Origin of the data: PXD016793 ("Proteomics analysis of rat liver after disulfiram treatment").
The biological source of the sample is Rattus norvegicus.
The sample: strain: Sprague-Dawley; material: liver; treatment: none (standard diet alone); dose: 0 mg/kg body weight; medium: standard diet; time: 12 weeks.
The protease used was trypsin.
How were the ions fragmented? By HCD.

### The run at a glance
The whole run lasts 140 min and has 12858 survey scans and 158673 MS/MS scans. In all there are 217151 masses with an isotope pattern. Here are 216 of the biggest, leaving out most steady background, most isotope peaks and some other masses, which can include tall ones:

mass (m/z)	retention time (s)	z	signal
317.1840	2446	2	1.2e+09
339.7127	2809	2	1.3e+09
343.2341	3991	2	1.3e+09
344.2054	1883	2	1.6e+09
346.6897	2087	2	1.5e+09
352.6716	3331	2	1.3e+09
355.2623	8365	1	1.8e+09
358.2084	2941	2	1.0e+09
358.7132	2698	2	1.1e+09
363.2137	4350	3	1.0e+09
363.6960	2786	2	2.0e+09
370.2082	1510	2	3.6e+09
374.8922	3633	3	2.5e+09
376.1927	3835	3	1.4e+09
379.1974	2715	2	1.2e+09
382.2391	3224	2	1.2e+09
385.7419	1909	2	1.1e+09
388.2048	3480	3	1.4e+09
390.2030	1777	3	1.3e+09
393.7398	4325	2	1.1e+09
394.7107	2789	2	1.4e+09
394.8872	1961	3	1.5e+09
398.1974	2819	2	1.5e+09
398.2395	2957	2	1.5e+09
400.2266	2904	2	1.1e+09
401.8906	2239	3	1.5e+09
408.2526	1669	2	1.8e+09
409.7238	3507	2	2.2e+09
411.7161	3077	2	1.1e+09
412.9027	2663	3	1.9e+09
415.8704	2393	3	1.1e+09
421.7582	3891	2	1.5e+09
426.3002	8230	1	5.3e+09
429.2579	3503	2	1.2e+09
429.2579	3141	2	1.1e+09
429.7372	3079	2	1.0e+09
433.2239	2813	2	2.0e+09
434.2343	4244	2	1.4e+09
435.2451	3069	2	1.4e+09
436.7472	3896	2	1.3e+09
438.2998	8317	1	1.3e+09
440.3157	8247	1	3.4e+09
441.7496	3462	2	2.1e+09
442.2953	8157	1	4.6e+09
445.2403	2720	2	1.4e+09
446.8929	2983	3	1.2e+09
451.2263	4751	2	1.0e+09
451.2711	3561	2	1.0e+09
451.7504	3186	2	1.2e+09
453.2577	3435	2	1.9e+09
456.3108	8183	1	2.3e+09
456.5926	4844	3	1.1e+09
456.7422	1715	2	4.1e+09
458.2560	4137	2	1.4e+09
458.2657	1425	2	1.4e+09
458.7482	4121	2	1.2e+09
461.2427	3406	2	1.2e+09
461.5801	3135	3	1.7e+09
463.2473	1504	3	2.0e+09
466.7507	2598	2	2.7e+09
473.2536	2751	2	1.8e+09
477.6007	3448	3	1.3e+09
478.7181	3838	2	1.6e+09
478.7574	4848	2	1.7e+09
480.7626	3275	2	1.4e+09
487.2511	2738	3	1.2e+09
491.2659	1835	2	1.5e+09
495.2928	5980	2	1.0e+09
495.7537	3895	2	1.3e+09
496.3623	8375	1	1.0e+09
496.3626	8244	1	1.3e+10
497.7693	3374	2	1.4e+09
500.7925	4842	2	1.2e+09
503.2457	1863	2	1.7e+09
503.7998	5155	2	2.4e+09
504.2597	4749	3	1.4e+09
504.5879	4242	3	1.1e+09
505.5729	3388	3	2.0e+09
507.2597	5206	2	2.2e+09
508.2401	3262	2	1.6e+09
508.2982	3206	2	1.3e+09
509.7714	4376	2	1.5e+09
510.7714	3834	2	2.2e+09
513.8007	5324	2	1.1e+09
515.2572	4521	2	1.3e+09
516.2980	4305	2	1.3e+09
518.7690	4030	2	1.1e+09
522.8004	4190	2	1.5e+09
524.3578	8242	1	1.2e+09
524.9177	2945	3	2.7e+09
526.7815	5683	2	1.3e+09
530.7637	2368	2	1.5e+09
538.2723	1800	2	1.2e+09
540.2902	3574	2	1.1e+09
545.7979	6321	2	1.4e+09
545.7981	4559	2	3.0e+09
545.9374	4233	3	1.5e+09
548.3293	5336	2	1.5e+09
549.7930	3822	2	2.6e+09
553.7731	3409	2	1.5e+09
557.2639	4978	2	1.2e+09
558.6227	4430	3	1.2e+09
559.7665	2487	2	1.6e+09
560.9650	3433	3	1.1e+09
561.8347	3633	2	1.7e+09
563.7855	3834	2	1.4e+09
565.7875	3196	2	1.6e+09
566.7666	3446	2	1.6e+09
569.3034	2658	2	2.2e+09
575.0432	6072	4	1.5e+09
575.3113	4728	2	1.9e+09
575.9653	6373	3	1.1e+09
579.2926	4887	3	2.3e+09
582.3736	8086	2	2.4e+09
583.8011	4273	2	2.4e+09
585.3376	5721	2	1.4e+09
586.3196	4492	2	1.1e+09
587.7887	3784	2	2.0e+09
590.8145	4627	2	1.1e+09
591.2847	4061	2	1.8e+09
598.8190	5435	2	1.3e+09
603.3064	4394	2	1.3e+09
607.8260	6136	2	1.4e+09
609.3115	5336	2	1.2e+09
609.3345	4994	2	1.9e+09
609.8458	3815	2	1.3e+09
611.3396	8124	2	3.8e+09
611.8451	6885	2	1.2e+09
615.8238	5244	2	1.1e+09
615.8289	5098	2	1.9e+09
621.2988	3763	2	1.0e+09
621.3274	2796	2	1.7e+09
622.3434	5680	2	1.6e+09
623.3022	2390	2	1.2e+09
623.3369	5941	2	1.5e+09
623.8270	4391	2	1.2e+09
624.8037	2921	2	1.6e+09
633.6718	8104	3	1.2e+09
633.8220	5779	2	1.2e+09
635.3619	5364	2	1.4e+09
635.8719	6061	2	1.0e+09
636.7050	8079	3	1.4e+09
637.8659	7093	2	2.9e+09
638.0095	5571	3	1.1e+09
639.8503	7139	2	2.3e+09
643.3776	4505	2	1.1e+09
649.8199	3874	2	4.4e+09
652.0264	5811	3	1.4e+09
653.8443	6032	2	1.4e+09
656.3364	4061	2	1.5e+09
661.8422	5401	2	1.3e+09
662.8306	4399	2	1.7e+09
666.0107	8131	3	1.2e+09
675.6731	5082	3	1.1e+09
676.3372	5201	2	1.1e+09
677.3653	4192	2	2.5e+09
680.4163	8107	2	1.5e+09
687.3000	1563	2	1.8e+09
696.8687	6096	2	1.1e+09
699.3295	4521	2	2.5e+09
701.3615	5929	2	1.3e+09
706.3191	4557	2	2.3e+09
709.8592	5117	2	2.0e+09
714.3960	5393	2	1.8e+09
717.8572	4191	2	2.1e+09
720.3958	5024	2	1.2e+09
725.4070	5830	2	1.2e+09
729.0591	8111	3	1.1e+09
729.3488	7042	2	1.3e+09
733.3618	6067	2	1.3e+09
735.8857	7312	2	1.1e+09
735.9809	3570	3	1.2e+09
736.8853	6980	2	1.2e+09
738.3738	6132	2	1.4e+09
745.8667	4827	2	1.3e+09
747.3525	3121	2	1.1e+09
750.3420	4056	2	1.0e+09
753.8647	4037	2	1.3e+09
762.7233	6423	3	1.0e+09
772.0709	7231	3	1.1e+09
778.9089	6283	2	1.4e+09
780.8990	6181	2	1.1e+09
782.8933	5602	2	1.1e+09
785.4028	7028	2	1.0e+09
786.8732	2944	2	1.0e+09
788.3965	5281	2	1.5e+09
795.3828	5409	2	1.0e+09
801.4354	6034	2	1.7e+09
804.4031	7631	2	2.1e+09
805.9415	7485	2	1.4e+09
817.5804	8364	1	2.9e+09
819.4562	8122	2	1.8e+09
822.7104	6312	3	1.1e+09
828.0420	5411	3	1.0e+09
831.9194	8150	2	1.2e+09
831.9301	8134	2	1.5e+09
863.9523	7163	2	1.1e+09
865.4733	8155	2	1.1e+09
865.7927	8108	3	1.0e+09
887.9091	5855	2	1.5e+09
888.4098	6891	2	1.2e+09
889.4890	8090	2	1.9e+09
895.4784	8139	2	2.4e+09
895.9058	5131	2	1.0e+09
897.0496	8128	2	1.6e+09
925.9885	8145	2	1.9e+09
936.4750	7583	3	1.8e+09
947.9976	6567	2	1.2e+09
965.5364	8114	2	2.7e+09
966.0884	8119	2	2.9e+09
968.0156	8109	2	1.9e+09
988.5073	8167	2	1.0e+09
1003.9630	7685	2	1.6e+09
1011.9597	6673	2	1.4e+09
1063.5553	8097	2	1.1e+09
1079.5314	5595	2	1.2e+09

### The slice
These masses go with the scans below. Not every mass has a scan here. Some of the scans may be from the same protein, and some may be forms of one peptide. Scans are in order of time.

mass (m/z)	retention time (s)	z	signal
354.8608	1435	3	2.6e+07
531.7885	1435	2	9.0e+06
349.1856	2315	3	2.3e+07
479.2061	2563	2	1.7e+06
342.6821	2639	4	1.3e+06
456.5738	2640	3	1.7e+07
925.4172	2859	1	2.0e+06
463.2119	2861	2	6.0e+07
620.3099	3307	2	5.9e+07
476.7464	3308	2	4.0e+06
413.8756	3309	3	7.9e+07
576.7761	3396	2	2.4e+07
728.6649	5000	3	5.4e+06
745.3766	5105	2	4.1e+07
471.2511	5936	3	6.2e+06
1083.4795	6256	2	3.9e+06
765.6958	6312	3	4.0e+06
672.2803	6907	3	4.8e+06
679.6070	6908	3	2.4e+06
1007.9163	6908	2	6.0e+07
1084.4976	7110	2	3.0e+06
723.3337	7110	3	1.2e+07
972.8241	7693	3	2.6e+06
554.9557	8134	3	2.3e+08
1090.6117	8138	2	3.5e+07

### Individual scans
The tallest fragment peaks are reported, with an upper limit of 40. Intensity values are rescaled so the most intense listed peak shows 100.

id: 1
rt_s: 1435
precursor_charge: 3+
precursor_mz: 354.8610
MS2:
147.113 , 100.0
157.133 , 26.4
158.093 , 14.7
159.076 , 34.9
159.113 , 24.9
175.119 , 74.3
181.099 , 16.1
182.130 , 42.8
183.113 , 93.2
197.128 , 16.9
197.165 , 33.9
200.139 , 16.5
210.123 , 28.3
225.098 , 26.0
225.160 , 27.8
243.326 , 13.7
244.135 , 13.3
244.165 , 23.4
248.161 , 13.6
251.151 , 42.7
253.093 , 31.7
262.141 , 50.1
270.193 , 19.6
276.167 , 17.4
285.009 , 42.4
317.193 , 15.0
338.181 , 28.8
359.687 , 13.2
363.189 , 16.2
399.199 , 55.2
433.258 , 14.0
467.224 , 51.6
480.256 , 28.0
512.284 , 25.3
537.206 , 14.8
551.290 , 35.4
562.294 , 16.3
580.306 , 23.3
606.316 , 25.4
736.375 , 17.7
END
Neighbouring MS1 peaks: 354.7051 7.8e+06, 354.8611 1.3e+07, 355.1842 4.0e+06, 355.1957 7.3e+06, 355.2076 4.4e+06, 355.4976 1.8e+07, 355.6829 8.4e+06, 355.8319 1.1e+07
Peak annotations:
mz,ion
147.113,y1
262.141,y2
399.199,y3
512.284,y4
736.375,y6
551.290,b5
359.687,y6-H2O^2
210.123,b2-H2O
200.139,a2
338.181,internal SHL
Interpretation: QVVSHLHDK [0.99]
From: 17-beta-hydroxysteroid dehydrogenase type 6 (Hsd17b6, O54753)

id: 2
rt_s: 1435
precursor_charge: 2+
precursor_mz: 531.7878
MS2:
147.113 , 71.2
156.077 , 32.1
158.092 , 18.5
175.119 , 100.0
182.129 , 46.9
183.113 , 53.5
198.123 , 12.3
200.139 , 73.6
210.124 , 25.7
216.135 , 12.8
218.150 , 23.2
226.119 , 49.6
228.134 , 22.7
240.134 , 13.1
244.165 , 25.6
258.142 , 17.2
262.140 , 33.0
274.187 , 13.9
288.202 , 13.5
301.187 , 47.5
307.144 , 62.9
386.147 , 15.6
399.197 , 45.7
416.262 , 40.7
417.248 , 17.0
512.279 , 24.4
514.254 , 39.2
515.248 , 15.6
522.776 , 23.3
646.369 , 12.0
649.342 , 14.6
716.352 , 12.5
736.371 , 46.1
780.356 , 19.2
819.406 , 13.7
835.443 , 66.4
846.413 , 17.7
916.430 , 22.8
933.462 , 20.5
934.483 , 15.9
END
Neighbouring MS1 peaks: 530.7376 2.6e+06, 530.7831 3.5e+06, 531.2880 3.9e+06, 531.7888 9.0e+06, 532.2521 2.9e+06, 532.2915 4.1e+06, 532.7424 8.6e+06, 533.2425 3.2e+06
Same neutral mass as scan 1, at another charge and at about the same time. The peaks in common include that scan's y1, y2, y3, y4 and y6.
Peak annotations:
mz,ion
147.113,y1
262.140,y2
399.197,y3
512.279,y4
649.342,y5
736.371,y6
835.443,y7
228.134,b2
210.124,b2-H2O
646.369,b6-H2O
200.139,a2
522.776,precursor-H2O^2
Interpretation: QVVSHLHDK [0.99]
From: 17-beta-hydroxysteroid dehydrogenase type 6 (Hsd17b6, O54753)

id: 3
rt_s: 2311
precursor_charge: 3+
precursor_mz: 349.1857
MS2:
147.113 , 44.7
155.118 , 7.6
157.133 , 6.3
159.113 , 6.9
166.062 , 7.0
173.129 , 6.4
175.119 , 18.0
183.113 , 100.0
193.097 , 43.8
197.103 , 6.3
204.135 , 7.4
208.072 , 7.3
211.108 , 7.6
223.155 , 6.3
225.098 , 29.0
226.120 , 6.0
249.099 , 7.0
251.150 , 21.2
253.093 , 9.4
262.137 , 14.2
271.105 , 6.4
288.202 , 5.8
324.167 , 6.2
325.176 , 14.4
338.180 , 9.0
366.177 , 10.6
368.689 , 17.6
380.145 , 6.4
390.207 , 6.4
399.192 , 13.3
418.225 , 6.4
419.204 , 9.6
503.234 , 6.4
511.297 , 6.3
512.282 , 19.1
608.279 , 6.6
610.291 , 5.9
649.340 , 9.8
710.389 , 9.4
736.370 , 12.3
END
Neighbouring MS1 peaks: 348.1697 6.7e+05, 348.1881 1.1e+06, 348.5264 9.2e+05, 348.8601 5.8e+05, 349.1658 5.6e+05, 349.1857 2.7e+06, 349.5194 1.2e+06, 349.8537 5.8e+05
Relative to scan 2, this peptide measures about 17.03 Da lighter. Recurring here: scan 2's y1, y2, y3, y4, y5 and y6. Shifted by that mass: that scan's b2 to 211.108.
Peak annotations:
mz,ion
147.113,y1
262.137,y2
399.192,y3
512.282,y4
649.340,y5
325.176,y5^2
736.370,y6
368.689,y6^2
418.225,y7^2
211.108,b2
193.097,b2-H2O
183.113,a2
197.103,internal SH-CO
223.155,internal HL-CO
225.098,internal SH
251.150,internal HL
253.093,internal HD
324.167,internal VSH
338.180,internal SHL
366.177,internal LHD
503.234,internal HLHD
Interpretation: [-17.0265]-QVVSHLHDK [0.99]
From: 17-beta-hydroxysteroid dehydrogenase type 6 (Hsd17b6, O54753)

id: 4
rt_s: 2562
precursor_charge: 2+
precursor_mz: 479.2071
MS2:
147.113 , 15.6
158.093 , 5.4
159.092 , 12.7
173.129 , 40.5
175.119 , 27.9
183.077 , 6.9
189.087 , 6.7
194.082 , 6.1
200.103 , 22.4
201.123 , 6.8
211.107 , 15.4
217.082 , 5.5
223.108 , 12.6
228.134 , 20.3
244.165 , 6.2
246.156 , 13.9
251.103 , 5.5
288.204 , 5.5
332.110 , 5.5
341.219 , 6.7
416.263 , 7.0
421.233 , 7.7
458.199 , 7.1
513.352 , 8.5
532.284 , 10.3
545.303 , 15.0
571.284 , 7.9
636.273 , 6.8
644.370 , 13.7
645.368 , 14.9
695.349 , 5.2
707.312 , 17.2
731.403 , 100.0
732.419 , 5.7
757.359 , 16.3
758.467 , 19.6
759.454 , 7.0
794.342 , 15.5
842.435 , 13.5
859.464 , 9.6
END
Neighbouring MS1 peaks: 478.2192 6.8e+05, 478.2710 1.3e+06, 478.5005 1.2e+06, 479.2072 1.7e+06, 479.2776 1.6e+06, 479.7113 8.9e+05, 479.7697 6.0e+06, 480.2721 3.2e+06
Peak annotations:
mz,ion
175.119,y1
246.156,y2
636.273,y5
707.312,y6
794.342,y7
251.103,b2
158.093,y1-NH3
223.108,a2
159.092,Imm-W
Interpretation: YSAGW[+31.9898]DAR [0.85] / other [0.15]
From: 17-beta-hydroxysteroid dehydrogenase type 6 (Hsd17b6, O54753)

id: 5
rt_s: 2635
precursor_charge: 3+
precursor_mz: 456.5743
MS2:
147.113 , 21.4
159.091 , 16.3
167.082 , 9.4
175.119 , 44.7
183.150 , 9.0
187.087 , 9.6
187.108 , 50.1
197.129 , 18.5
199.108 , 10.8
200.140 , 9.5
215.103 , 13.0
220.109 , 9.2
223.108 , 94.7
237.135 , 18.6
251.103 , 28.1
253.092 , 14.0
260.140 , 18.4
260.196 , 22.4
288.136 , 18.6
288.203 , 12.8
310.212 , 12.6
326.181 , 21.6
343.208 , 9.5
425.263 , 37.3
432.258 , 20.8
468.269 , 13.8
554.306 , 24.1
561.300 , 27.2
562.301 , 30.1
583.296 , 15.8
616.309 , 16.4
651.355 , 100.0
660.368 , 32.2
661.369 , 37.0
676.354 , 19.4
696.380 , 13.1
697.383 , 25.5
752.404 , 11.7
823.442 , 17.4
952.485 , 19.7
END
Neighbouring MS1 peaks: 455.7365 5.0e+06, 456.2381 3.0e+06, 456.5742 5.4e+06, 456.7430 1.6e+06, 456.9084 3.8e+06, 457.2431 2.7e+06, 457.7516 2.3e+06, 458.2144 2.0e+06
Peak annotations:
mz,ion
175.119,y1
288.203,y2
425.263,y3
554.306,y4
651.355,y5
326.181,y5^2
752.404,y6
823.442,y7
952.485,y8
616.309,b5
159.091,Imm-W
Interpretation: KTWEATPEHIR [0.99]
From: 17-beta-hydroxysteroid dehydrogenase type 6 (Hsd17b6, O54753)

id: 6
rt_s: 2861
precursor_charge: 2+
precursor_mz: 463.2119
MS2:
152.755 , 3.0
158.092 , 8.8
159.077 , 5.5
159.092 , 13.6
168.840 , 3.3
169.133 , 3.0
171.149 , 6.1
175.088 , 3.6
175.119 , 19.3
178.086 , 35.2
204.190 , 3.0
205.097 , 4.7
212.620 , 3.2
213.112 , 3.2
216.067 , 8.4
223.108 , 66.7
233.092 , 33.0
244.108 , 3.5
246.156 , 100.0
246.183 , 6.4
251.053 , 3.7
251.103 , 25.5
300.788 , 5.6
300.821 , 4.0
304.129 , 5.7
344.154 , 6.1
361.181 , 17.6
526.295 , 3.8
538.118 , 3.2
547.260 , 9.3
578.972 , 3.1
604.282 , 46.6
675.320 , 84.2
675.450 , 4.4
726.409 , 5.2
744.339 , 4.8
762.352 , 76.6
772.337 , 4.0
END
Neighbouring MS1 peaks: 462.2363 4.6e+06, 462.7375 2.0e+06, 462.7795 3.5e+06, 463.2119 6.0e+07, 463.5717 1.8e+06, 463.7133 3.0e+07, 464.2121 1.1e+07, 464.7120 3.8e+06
Compared with scan 4, the neutral mass is about 31.99 Da lighter. Recurring here: scan 4's b2, y1 and y2. Shifted by that mass: that scan's y5 to 604.282, y6 to 675.320, y7 to 762.352.
Peak annotations:
mz,ion
175.119,y1
246.156,y2
361.181,y3
547.260,y4
604.282,y5
675.320,y6
762.352,y7
251.103,b2
158.092,y1-NH3
344.154,y3-NH3
744.339,y7-H2O
233.092,b2-H2O
304.129,b3-H2O
223.108,a2
159.077,internal SA
244.108,internal GW
159.092,Imm-W
Interpretation: YSAGWDAR [0.99]
From: 17-beta-hydroxysteroid dehydrogenase type 6 (Hsd17b6, O54753)

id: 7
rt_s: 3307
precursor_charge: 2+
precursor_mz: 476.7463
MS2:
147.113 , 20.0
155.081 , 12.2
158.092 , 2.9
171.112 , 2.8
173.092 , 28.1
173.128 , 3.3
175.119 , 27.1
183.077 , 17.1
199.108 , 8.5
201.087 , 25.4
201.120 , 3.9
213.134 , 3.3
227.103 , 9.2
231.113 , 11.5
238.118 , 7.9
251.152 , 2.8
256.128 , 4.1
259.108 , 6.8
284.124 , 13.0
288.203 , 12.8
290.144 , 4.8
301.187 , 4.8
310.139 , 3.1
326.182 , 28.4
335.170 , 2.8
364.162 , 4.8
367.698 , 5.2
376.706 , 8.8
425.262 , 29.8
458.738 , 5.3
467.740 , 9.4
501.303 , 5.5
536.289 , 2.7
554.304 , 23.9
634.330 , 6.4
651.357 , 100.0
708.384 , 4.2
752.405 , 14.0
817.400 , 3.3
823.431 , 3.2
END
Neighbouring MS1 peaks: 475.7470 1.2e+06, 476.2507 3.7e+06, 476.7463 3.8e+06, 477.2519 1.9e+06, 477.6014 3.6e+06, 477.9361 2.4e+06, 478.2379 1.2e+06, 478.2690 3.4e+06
Compared with scan 5, this peptide measures about 415.22 Da lighter. Recurring here: that scan's y1, y2, y3, y4, y5, y5^2 and y6. Shifted by that mass: that scan's b5 to 201.087 (b2 here).
Peak annotations:
mz,ion
175.119,y1
288.203,y2
425.262,y3
554.304,y4
651.357,y5
326.182,y5^2
752.405,y6
376.706,y6^2
201.087,b2
158.092,y1-NH3
536.289,y4-H2O
634.330,y5-NH3
367.698,y6-H2O^2
183.077,b2-H2O
284.124,b3-H2O
173.092,a2
467.740,precursor-H2O^2
171.112,internal TP-CO
199.108,internal TP
227.103,internal PE
251.152,internal HI
364.162,internal PEH
Interpretation: EATPEHIR [0.99]
From: 17-beta-hydroxysteroid dehydrogenase type 6 (Hsd17b6, O54753)

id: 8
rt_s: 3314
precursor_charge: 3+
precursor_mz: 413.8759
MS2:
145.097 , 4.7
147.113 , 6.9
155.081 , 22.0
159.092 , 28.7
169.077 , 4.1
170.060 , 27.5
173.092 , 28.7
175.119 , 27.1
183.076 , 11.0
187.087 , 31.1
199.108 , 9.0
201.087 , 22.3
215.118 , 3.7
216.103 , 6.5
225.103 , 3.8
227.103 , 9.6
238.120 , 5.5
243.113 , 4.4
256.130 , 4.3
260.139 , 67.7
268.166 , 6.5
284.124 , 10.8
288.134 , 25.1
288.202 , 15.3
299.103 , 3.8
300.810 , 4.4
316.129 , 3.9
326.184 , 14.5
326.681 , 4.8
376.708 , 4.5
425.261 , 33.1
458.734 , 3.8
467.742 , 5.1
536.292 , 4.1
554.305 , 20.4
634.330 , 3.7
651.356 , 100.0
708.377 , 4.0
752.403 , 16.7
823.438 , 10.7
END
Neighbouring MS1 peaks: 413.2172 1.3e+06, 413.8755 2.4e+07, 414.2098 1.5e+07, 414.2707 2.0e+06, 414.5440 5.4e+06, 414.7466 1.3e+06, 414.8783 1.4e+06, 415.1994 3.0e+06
Compared with scan 5, the neutral mass is about 128.10 Da lighter. Recurring here: that scan's y1, y2, y3, y4, y5, y5^2, y6 and y7.
Peak annotations:
mz,ion
175.119,y1
288.202,y2
425.261,y3
554.305,y4
651.356,y5
326.184,y5^2
752.403,y6
376.708,y6^2
823.438,y7
288.134,b2
536.292,y4-H2O
634.330,y5-NH3
467.742,y8-H2O^2
260.139,a2
145.097,internal AT-CO
155.081,internal AT-H2O
173.092,internal AT
183.076,internal EA-H2O
199.108,internal TP
201.087,internal EA
227.103,internal PE
316.129,internal WE
159.092,Imm-W
Interpretation: TWEATPEHIR [0.99]
From: 17-beta-hydroxysteroid dehydrogenase type 6 (Hsd17b6, O54753)

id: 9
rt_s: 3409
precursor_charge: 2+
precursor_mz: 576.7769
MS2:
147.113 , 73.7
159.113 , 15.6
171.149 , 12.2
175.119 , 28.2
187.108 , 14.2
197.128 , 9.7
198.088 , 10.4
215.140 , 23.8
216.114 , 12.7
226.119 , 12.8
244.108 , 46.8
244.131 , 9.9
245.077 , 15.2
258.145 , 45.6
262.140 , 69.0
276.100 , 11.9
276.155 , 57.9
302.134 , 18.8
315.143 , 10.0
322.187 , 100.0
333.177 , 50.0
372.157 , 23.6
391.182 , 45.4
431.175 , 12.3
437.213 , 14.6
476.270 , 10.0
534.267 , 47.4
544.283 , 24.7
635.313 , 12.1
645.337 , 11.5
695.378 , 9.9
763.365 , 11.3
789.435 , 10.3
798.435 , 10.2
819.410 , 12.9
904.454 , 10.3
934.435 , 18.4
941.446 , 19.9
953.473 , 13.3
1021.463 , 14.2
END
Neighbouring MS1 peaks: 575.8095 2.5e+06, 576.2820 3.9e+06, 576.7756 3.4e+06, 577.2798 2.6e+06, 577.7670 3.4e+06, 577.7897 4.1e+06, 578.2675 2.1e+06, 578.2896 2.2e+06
Peak annotations:
mz,ion
147.113,y1
276.155,y2
476.270,y4
789.435,y7
904.454,y8
258.145,y2-H2O
Interpretation: M[+15.9949]TDAELSIEK [0.99]
From: a variant or close relative of 17-beta-hydroxysteroid dehydrogenase type 6 (Hsd17b6, O54753)

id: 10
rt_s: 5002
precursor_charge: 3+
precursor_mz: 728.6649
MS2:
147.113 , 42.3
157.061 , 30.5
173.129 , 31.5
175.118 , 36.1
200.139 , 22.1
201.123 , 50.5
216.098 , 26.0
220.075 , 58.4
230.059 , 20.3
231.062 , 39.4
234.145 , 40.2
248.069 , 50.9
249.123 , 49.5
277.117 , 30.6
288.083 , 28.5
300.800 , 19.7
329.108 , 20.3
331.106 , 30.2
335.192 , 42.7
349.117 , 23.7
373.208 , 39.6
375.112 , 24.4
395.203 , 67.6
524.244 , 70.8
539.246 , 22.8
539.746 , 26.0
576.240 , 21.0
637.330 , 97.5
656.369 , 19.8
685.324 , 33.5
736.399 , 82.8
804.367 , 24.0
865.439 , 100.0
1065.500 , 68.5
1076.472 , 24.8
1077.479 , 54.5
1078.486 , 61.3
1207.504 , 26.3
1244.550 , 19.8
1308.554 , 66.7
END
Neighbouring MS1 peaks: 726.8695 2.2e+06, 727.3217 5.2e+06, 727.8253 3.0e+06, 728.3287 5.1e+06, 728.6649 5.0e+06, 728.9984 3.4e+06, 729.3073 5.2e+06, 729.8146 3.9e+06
Peak annotations:
mz,ion
147.113,y1
234.145,y2
335.192,y3
656.369,y6
1207.504,y10
1308.554,y11
804.367,y14^2
248.069,b2
349.117,b3
576.240,b5
1244.550,y11-CH4SO
230.059,b2-H2O
331.106,b3-H2O
220.075,a2
373.208,internal ALTS
Interpretation: C[+57.0215]STNLSLVTDC[+57.0215]M[+15.9949]EHALTSK via the M+1 peak [0.99]
From: 17-beta-hydroxysteroid dehydrogenase type 6 (Hsd17b6, O54753)

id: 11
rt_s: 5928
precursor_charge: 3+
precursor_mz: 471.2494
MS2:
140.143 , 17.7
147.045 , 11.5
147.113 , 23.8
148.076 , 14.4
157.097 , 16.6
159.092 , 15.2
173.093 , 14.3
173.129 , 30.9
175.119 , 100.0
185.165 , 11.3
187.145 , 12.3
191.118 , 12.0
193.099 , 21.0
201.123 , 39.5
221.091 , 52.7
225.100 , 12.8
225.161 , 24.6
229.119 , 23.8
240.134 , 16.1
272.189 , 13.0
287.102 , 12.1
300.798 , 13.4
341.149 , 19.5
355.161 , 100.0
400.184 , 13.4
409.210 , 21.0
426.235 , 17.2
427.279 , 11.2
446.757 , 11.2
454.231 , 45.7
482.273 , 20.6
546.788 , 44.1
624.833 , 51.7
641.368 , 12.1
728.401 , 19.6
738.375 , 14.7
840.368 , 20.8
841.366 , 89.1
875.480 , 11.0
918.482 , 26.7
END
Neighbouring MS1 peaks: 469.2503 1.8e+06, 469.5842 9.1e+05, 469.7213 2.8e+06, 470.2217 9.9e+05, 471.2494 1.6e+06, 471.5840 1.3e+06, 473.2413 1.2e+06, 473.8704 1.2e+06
Peak annotations:
mz,ion
175.119,y1
272.189,y4^2
446.757,y7^2
482.273,y8^2
546.788,y9^2
624.833,y11^2
221.091,b2
427.279,y3-NH3
641.368,y5-NH3
728.401,y6-NH3
875.480,y7-NH3
193.099,a2
Interpretation: YGVEAFSDVLRR [0.99]
From: 17-beta-hydroxysteroid dehydrogenase type 6 (Hsd17b6, O54753)

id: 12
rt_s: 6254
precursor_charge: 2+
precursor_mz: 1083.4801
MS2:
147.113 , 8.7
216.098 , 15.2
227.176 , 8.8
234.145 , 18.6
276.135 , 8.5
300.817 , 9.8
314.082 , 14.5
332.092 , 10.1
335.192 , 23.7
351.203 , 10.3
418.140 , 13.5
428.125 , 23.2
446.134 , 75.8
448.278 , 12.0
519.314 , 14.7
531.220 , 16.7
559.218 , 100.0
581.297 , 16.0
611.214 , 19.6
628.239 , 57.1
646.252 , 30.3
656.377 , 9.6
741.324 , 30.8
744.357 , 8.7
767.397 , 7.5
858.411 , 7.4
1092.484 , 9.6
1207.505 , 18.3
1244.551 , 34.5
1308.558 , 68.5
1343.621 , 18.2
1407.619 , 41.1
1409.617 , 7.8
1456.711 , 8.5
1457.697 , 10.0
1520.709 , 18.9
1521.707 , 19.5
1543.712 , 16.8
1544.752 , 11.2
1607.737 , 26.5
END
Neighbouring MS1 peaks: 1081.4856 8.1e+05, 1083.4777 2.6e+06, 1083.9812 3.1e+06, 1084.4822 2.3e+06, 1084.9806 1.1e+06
Peak annotations:
mz,ion
147.113,y1
234.145,y2
335.192,y3
448.278,y4
519.314,y5
656.377,y6
1092.484,y9
1207.505,y10
1308.558,y11
1407.619,y12
1520.709,y13
1607.737,y14
332.092,b3
446.134,b4
559.218,b5
646.252,b6
858.411,b8
767.397,y7-H2O
1343.621,y12-CH4SO
1456.711,y13-CH4SO
314.082,b3-H2O
428.125,b4-H2O
628.239,b6-H2O
741.324,b7-H2O
418.140,a4
531.220,a5
216.098,internal TN
1521.707,y13 M+1
Interpretation: C[+39.9949]STNLSLVTDC[+57.0215]M[+15.9949]EHALTSK [0.70] / other [0.30]
From: 17-beta-hydroxysteroid dehydrogenase type 6 (Hsd17b6, O54753), if the peptide is right

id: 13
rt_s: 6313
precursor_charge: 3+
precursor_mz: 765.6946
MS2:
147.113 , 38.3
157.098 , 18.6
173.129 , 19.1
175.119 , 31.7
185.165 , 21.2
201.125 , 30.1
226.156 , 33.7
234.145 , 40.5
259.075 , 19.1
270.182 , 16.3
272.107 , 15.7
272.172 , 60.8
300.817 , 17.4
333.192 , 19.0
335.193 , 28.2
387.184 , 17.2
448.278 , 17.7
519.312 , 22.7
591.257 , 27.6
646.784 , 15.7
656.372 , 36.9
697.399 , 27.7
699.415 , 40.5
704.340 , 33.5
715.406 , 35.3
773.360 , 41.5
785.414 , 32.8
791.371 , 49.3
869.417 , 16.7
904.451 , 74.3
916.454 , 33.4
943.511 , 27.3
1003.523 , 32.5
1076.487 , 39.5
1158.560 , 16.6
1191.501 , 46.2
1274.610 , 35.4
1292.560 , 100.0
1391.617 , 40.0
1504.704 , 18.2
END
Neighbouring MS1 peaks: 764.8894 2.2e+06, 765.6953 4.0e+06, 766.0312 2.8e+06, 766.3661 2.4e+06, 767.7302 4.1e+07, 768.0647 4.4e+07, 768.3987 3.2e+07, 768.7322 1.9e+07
Peak annotations:
mz,ion
147.113,y1
234.145,y2
335.193,y3
448.278,y4
519.312,y5
656.372,y6
785.414,y7
916.454,y8
1076.487,y9
1191.501,y10
1292.560,y11
646.784,y11^2
1391.617,y12
1504.704,y13
591.257,b5
704.340,b6
791.371,b7
904.451,b8
1003.523,b9
272.107,b2-NH3
773.360,b7-H2O
387.184,b7-H2O^2
173.129,internal LS-CO
201.125,internal LS
Interpretation: KC[+57.0215]STNLSLVTDC[+57.0215]MEHALTSK [0.99]
From: 17-beta-hydroxysteroid dehydrogenase type 6 (Hsd17b6, O54753)

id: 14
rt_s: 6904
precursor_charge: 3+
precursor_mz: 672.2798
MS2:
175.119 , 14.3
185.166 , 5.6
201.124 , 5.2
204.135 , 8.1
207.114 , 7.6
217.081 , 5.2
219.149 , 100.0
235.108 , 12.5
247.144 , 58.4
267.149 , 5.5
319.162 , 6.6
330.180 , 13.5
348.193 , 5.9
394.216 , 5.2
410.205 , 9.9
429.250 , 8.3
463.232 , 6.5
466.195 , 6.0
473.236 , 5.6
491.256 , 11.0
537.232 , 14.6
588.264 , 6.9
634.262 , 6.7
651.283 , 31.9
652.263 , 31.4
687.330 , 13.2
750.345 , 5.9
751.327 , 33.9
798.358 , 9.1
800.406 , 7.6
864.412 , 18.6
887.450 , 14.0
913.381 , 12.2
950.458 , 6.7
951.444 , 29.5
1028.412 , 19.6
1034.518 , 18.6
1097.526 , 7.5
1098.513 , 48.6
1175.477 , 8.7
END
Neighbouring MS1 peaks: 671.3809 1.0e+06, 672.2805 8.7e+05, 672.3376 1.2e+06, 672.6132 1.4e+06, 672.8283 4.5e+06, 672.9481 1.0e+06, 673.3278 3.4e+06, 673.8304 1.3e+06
Peak annotations:
mz,ion
175.119,y1
491.256,y4
651.283,y5
798.358,y6
913.381,y7
1028.412,y8
1175.477,y9
217.081,b2
634.262,y5-NH3
Interpretation: ESYGQQFFDDFC[+57.0215]NTTR [0.99]
From: 17-beta-hydroxysteroid dehydrogenase type 6 (Hsd17b6, O54753)

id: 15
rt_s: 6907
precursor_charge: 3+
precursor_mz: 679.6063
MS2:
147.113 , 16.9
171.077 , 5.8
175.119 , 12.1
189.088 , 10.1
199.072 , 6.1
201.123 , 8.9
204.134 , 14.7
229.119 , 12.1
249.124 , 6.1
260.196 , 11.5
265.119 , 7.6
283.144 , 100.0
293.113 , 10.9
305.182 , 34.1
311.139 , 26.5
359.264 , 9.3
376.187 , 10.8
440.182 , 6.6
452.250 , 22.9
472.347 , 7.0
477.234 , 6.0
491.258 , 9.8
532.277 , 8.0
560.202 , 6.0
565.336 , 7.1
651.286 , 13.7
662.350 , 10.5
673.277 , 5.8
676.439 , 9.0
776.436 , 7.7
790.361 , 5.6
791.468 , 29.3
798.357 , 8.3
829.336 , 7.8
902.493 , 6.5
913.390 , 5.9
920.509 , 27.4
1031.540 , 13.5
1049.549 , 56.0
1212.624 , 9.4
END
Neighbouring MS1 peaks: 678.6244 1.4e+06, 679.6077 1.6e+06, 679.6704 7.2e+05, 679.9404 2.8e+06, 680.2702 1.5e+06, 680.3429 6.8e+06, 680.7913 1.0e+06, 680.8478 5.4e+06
Peak annotations:
mz,ion
175.119,y1
491.258,y4
651.286,y5
798.357,y6
913.390,y7
829.336,y13^2
199.072,b2-H2O
189.088,a2
Interpretation: ESYGQQFFDDFC[+57.0215]NTTR + a sodium ion in place of a proton (+21.982 Da) (site open) [0.40] / other [0.60]
From: 17-beta-hydroxysteroid dehydrogenase type 6 (Hsd17b6, O54753), if the peptide is right

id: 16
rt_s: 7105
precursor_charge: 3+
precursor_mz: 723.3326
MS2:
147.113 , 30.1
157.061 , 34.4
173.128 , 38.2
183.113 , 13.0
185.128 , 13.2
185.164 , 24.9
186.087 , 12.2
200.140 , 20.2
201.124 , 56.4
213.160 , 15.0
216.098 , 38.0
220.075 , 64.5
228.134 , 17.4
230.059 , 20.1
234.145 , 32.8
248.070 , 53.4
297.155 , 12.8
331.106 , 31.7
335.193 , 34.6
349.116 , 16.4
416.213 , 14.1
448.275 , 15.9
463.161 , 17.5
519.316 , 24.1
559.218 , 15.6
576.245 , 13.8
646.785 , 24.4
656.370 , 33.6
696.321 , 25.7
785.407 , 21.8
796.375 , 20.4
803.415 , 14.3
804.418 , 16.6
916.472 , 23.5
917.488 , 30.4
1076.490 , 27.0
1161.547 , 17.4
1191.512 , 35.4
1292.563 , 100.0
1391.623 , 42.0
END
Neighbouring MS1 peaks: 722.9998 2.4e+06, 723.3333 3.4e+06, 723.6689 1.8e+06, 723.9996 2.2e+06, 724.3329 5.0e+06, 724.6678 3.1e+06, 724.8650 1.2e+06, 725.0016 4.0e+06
Peak annotations:
mz,ion
147.113,y1
234.145,y2
335.193,y3
448.275,y4
519.316,y5
656.370,y6
785.407,y7
916.472,y8
1076.490,y9
1191.512,y10
1292.563,y11
646.785,y11^2
1391.623,y12
696.321,y12^2
796.375,y14^2
248.070,b2
349.116,b3
463.161,b4
576.245,b5
230.059,b2-H2O
331.106,b3-H2O
559.218,b5-NH3
220.075,a2
173.128,internal LS-CO
183.113,internal LS-H2O
185.128,internal AL
185.164,internal LV-CO
200.140,internal NL-CO
201.124,internal LS
213.160,internal LV
216.098,internal TN
228.134,internal NL
416.213,internal STNL
Interpretation: C[+57.0215]STNLSLVTDC[+57.0215]MEHALTSK via the M+1 peak [0.99]
From: 17-beta-hydroxysteroid dehydrogenase type 6 (Hsd17b6, O54753)

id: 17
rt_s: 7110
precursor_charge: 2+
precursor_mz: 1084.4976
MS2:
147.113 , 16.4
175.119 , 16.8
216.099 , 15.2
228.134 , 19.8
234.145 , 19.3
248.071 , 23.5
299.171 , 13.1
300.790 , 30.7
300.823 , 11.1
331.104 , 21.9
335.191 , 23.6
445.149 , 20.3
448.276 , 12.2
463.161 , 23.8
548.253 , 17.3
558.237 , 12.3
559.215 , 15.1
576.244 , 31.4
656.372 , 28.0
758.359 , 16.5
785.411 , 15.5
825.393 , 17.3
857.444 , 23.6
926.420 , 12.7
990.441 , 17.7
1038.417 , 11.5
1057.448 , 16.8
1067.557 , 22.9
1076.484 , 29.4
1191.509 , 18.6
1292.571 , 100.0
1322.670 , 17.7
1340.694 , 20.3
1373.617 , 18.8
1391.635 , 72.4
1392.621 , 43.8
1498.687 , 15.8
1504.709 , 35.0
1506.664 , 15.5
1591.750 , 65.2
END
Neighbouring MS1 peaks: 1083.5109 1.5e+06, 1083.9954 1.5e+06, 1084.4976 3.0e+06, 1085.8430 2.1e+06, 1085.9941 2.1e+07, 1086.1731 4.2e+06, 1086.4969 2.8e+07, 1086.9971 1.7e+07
Peak annotations:
mz,ion
147.113,y1
234.145,y2
335.191,y3
448.276,y4
656.372,y6
785.411,y7
1076.484,y9
1191.509,y10
1292.571,y11
1391.635,y12
1504.709,y13
1591.750,y14
248.071,b2
463.161,b4
576.244,b5
1373.617,y12-H2O
331.104,b3-H2O
445.149,b4-H2O
558.237,b5-H2O
559.215,b5-NH3
758.359,b7-H2O
548.253,a5
216.099,internal TN
228.134,internal NL
Interpretation: C[+57.0215]STNLSLVTDC[+57.0215]MEHALTSK via the M+1 peak [0.99]
From: 17-beta-hydroxysteroid dehydrogenase type 6 (Hsd17b6, O54753)

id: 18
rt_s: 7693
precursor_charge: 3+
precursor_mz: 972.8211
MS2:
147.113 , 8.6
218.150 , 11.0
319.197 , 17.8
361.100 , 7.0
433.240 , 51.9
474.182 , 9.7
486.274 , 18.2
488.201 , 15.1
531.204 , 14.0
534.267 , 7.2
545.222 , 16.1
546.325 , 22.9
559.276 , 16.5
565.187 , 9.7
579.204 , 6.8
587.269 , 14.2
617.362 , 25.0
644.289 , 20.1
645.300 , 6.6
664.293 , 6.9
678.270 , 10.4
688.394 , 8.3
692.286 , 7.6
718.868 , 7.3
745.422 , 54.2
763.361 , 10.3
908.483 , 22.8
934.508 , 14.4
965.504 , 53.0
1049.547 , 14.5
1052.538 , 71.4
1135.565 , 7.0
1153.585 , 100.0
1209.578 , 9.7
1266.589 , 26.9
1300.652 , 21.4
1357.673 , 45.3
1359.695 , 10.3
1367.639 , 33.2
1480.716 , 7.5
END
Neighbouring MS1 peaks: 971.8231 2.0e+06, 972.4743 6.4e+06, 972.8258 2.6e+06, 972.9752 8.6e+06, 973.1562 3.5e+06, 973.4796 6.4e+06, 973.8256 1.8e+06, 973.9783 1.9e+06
Peak annotations:
mz,ion
934.508,y9
1049.547,y10
1209.578,y11
1266.589,y12
1367.639,y13
1480.716,y14
1135.565,y20^2
534.267,b5
718.868,b12^2
Interpretation: [-17.0265]-QVVSHLHDKYVFITGC[+57.0215]DSGFGNLLAR [0.90]
From: 17-beta-hydroxysteroid dehydrogenase type 6 (Hsd17b6, O54753)

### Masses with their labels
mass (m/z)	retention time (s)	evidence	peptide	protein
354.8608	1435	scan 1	QVVSHLHDK	Hsd17b6
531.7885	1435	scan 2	QVVSHLHDK	Hsd17b6
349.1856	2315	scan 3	[-17.0265]-QVVSHLHDK	Hsd17b6
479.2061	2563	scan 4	YSAGW[+31.9898]DAR	Hsd17b6
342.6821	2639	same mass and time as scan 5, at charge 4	KTWEATPEHIR	Hsd17b6
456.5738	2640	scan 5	KTWEATPEHIR	Hsd17b6
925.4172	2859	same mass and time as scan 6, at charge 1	YSAGWDAR	Hsd17b6
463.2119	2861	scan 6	YSAGWDAR	Hsd17b6
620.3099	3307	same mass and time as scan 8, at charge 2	TWEATPEHIR	Hsd17b6
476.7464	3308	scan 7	EATPEHIR	Hsd17b6
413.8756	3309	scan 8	TWEATPEHIR	Hsd17b6
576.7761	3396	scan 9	M[+15.9949]TDAELSIEK	a variant or close relative of Hsd17b6
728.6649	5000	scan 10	C[+57.0215]STNLSLVTDC[+57.0215]M[+15.9949]EHALTSK via the M+1 peak	Hsd17b6
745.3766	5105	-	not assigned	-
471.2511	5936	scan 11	YGVEAFSDVLRR	Hsd17b6
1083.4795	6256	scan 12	C[+39.9949]STNLSLVTDC[+57.0215]M[+15.9949]EHALTSK (uncertain)	Hsd17b6, if the peptide is right
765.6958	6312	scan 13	KC[+57.0215]STNLSLVTDC[+57.0215]MEHALTSK	Hsd17b6
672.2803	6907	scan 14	ESYGQQFFDDFC[+57.0215]NTTR	Hsd17b6
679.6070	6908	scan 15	ESYGQQFFDDFC[+57.0215]NTTR plus a sodium ion in place of a proton (+21.982 Da), site not determined (only a guess)	Hsd17b6, if the peptide is right
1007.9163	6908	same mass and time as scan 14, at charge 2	ESYGQQFFDDFC[+57.0215]NTTR	Hsd17b6
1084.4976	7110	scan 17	C[+57.0215]STNLSLVTDC[+57.0215]MEHALTSK via the M+1 peak	Hsd17b6
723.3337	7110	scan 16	C[+57.0215]STNLSLVTDC[+57.0215]MEHALTSK via the M+1 peak	Hsd17b6
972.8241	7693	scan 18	[-17.0265]-QVVSHLHDKYVFITGC[+57.0215]DSGFGNLLAR	Hsd17b6
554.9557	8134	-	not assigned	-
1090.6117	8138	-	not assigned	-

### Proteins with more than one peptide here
- Scans 1, 2, 3, 4, 5, 6, 7, 8, 9, 10, 11, 13, 14, 16, 17 and 18: 11 peptides of 17-beta-hydroxysteroid dehydrogenase type 6 (Hsd17b6, O54753) or of its close relatives. Scans 12 and 15 may belong here too.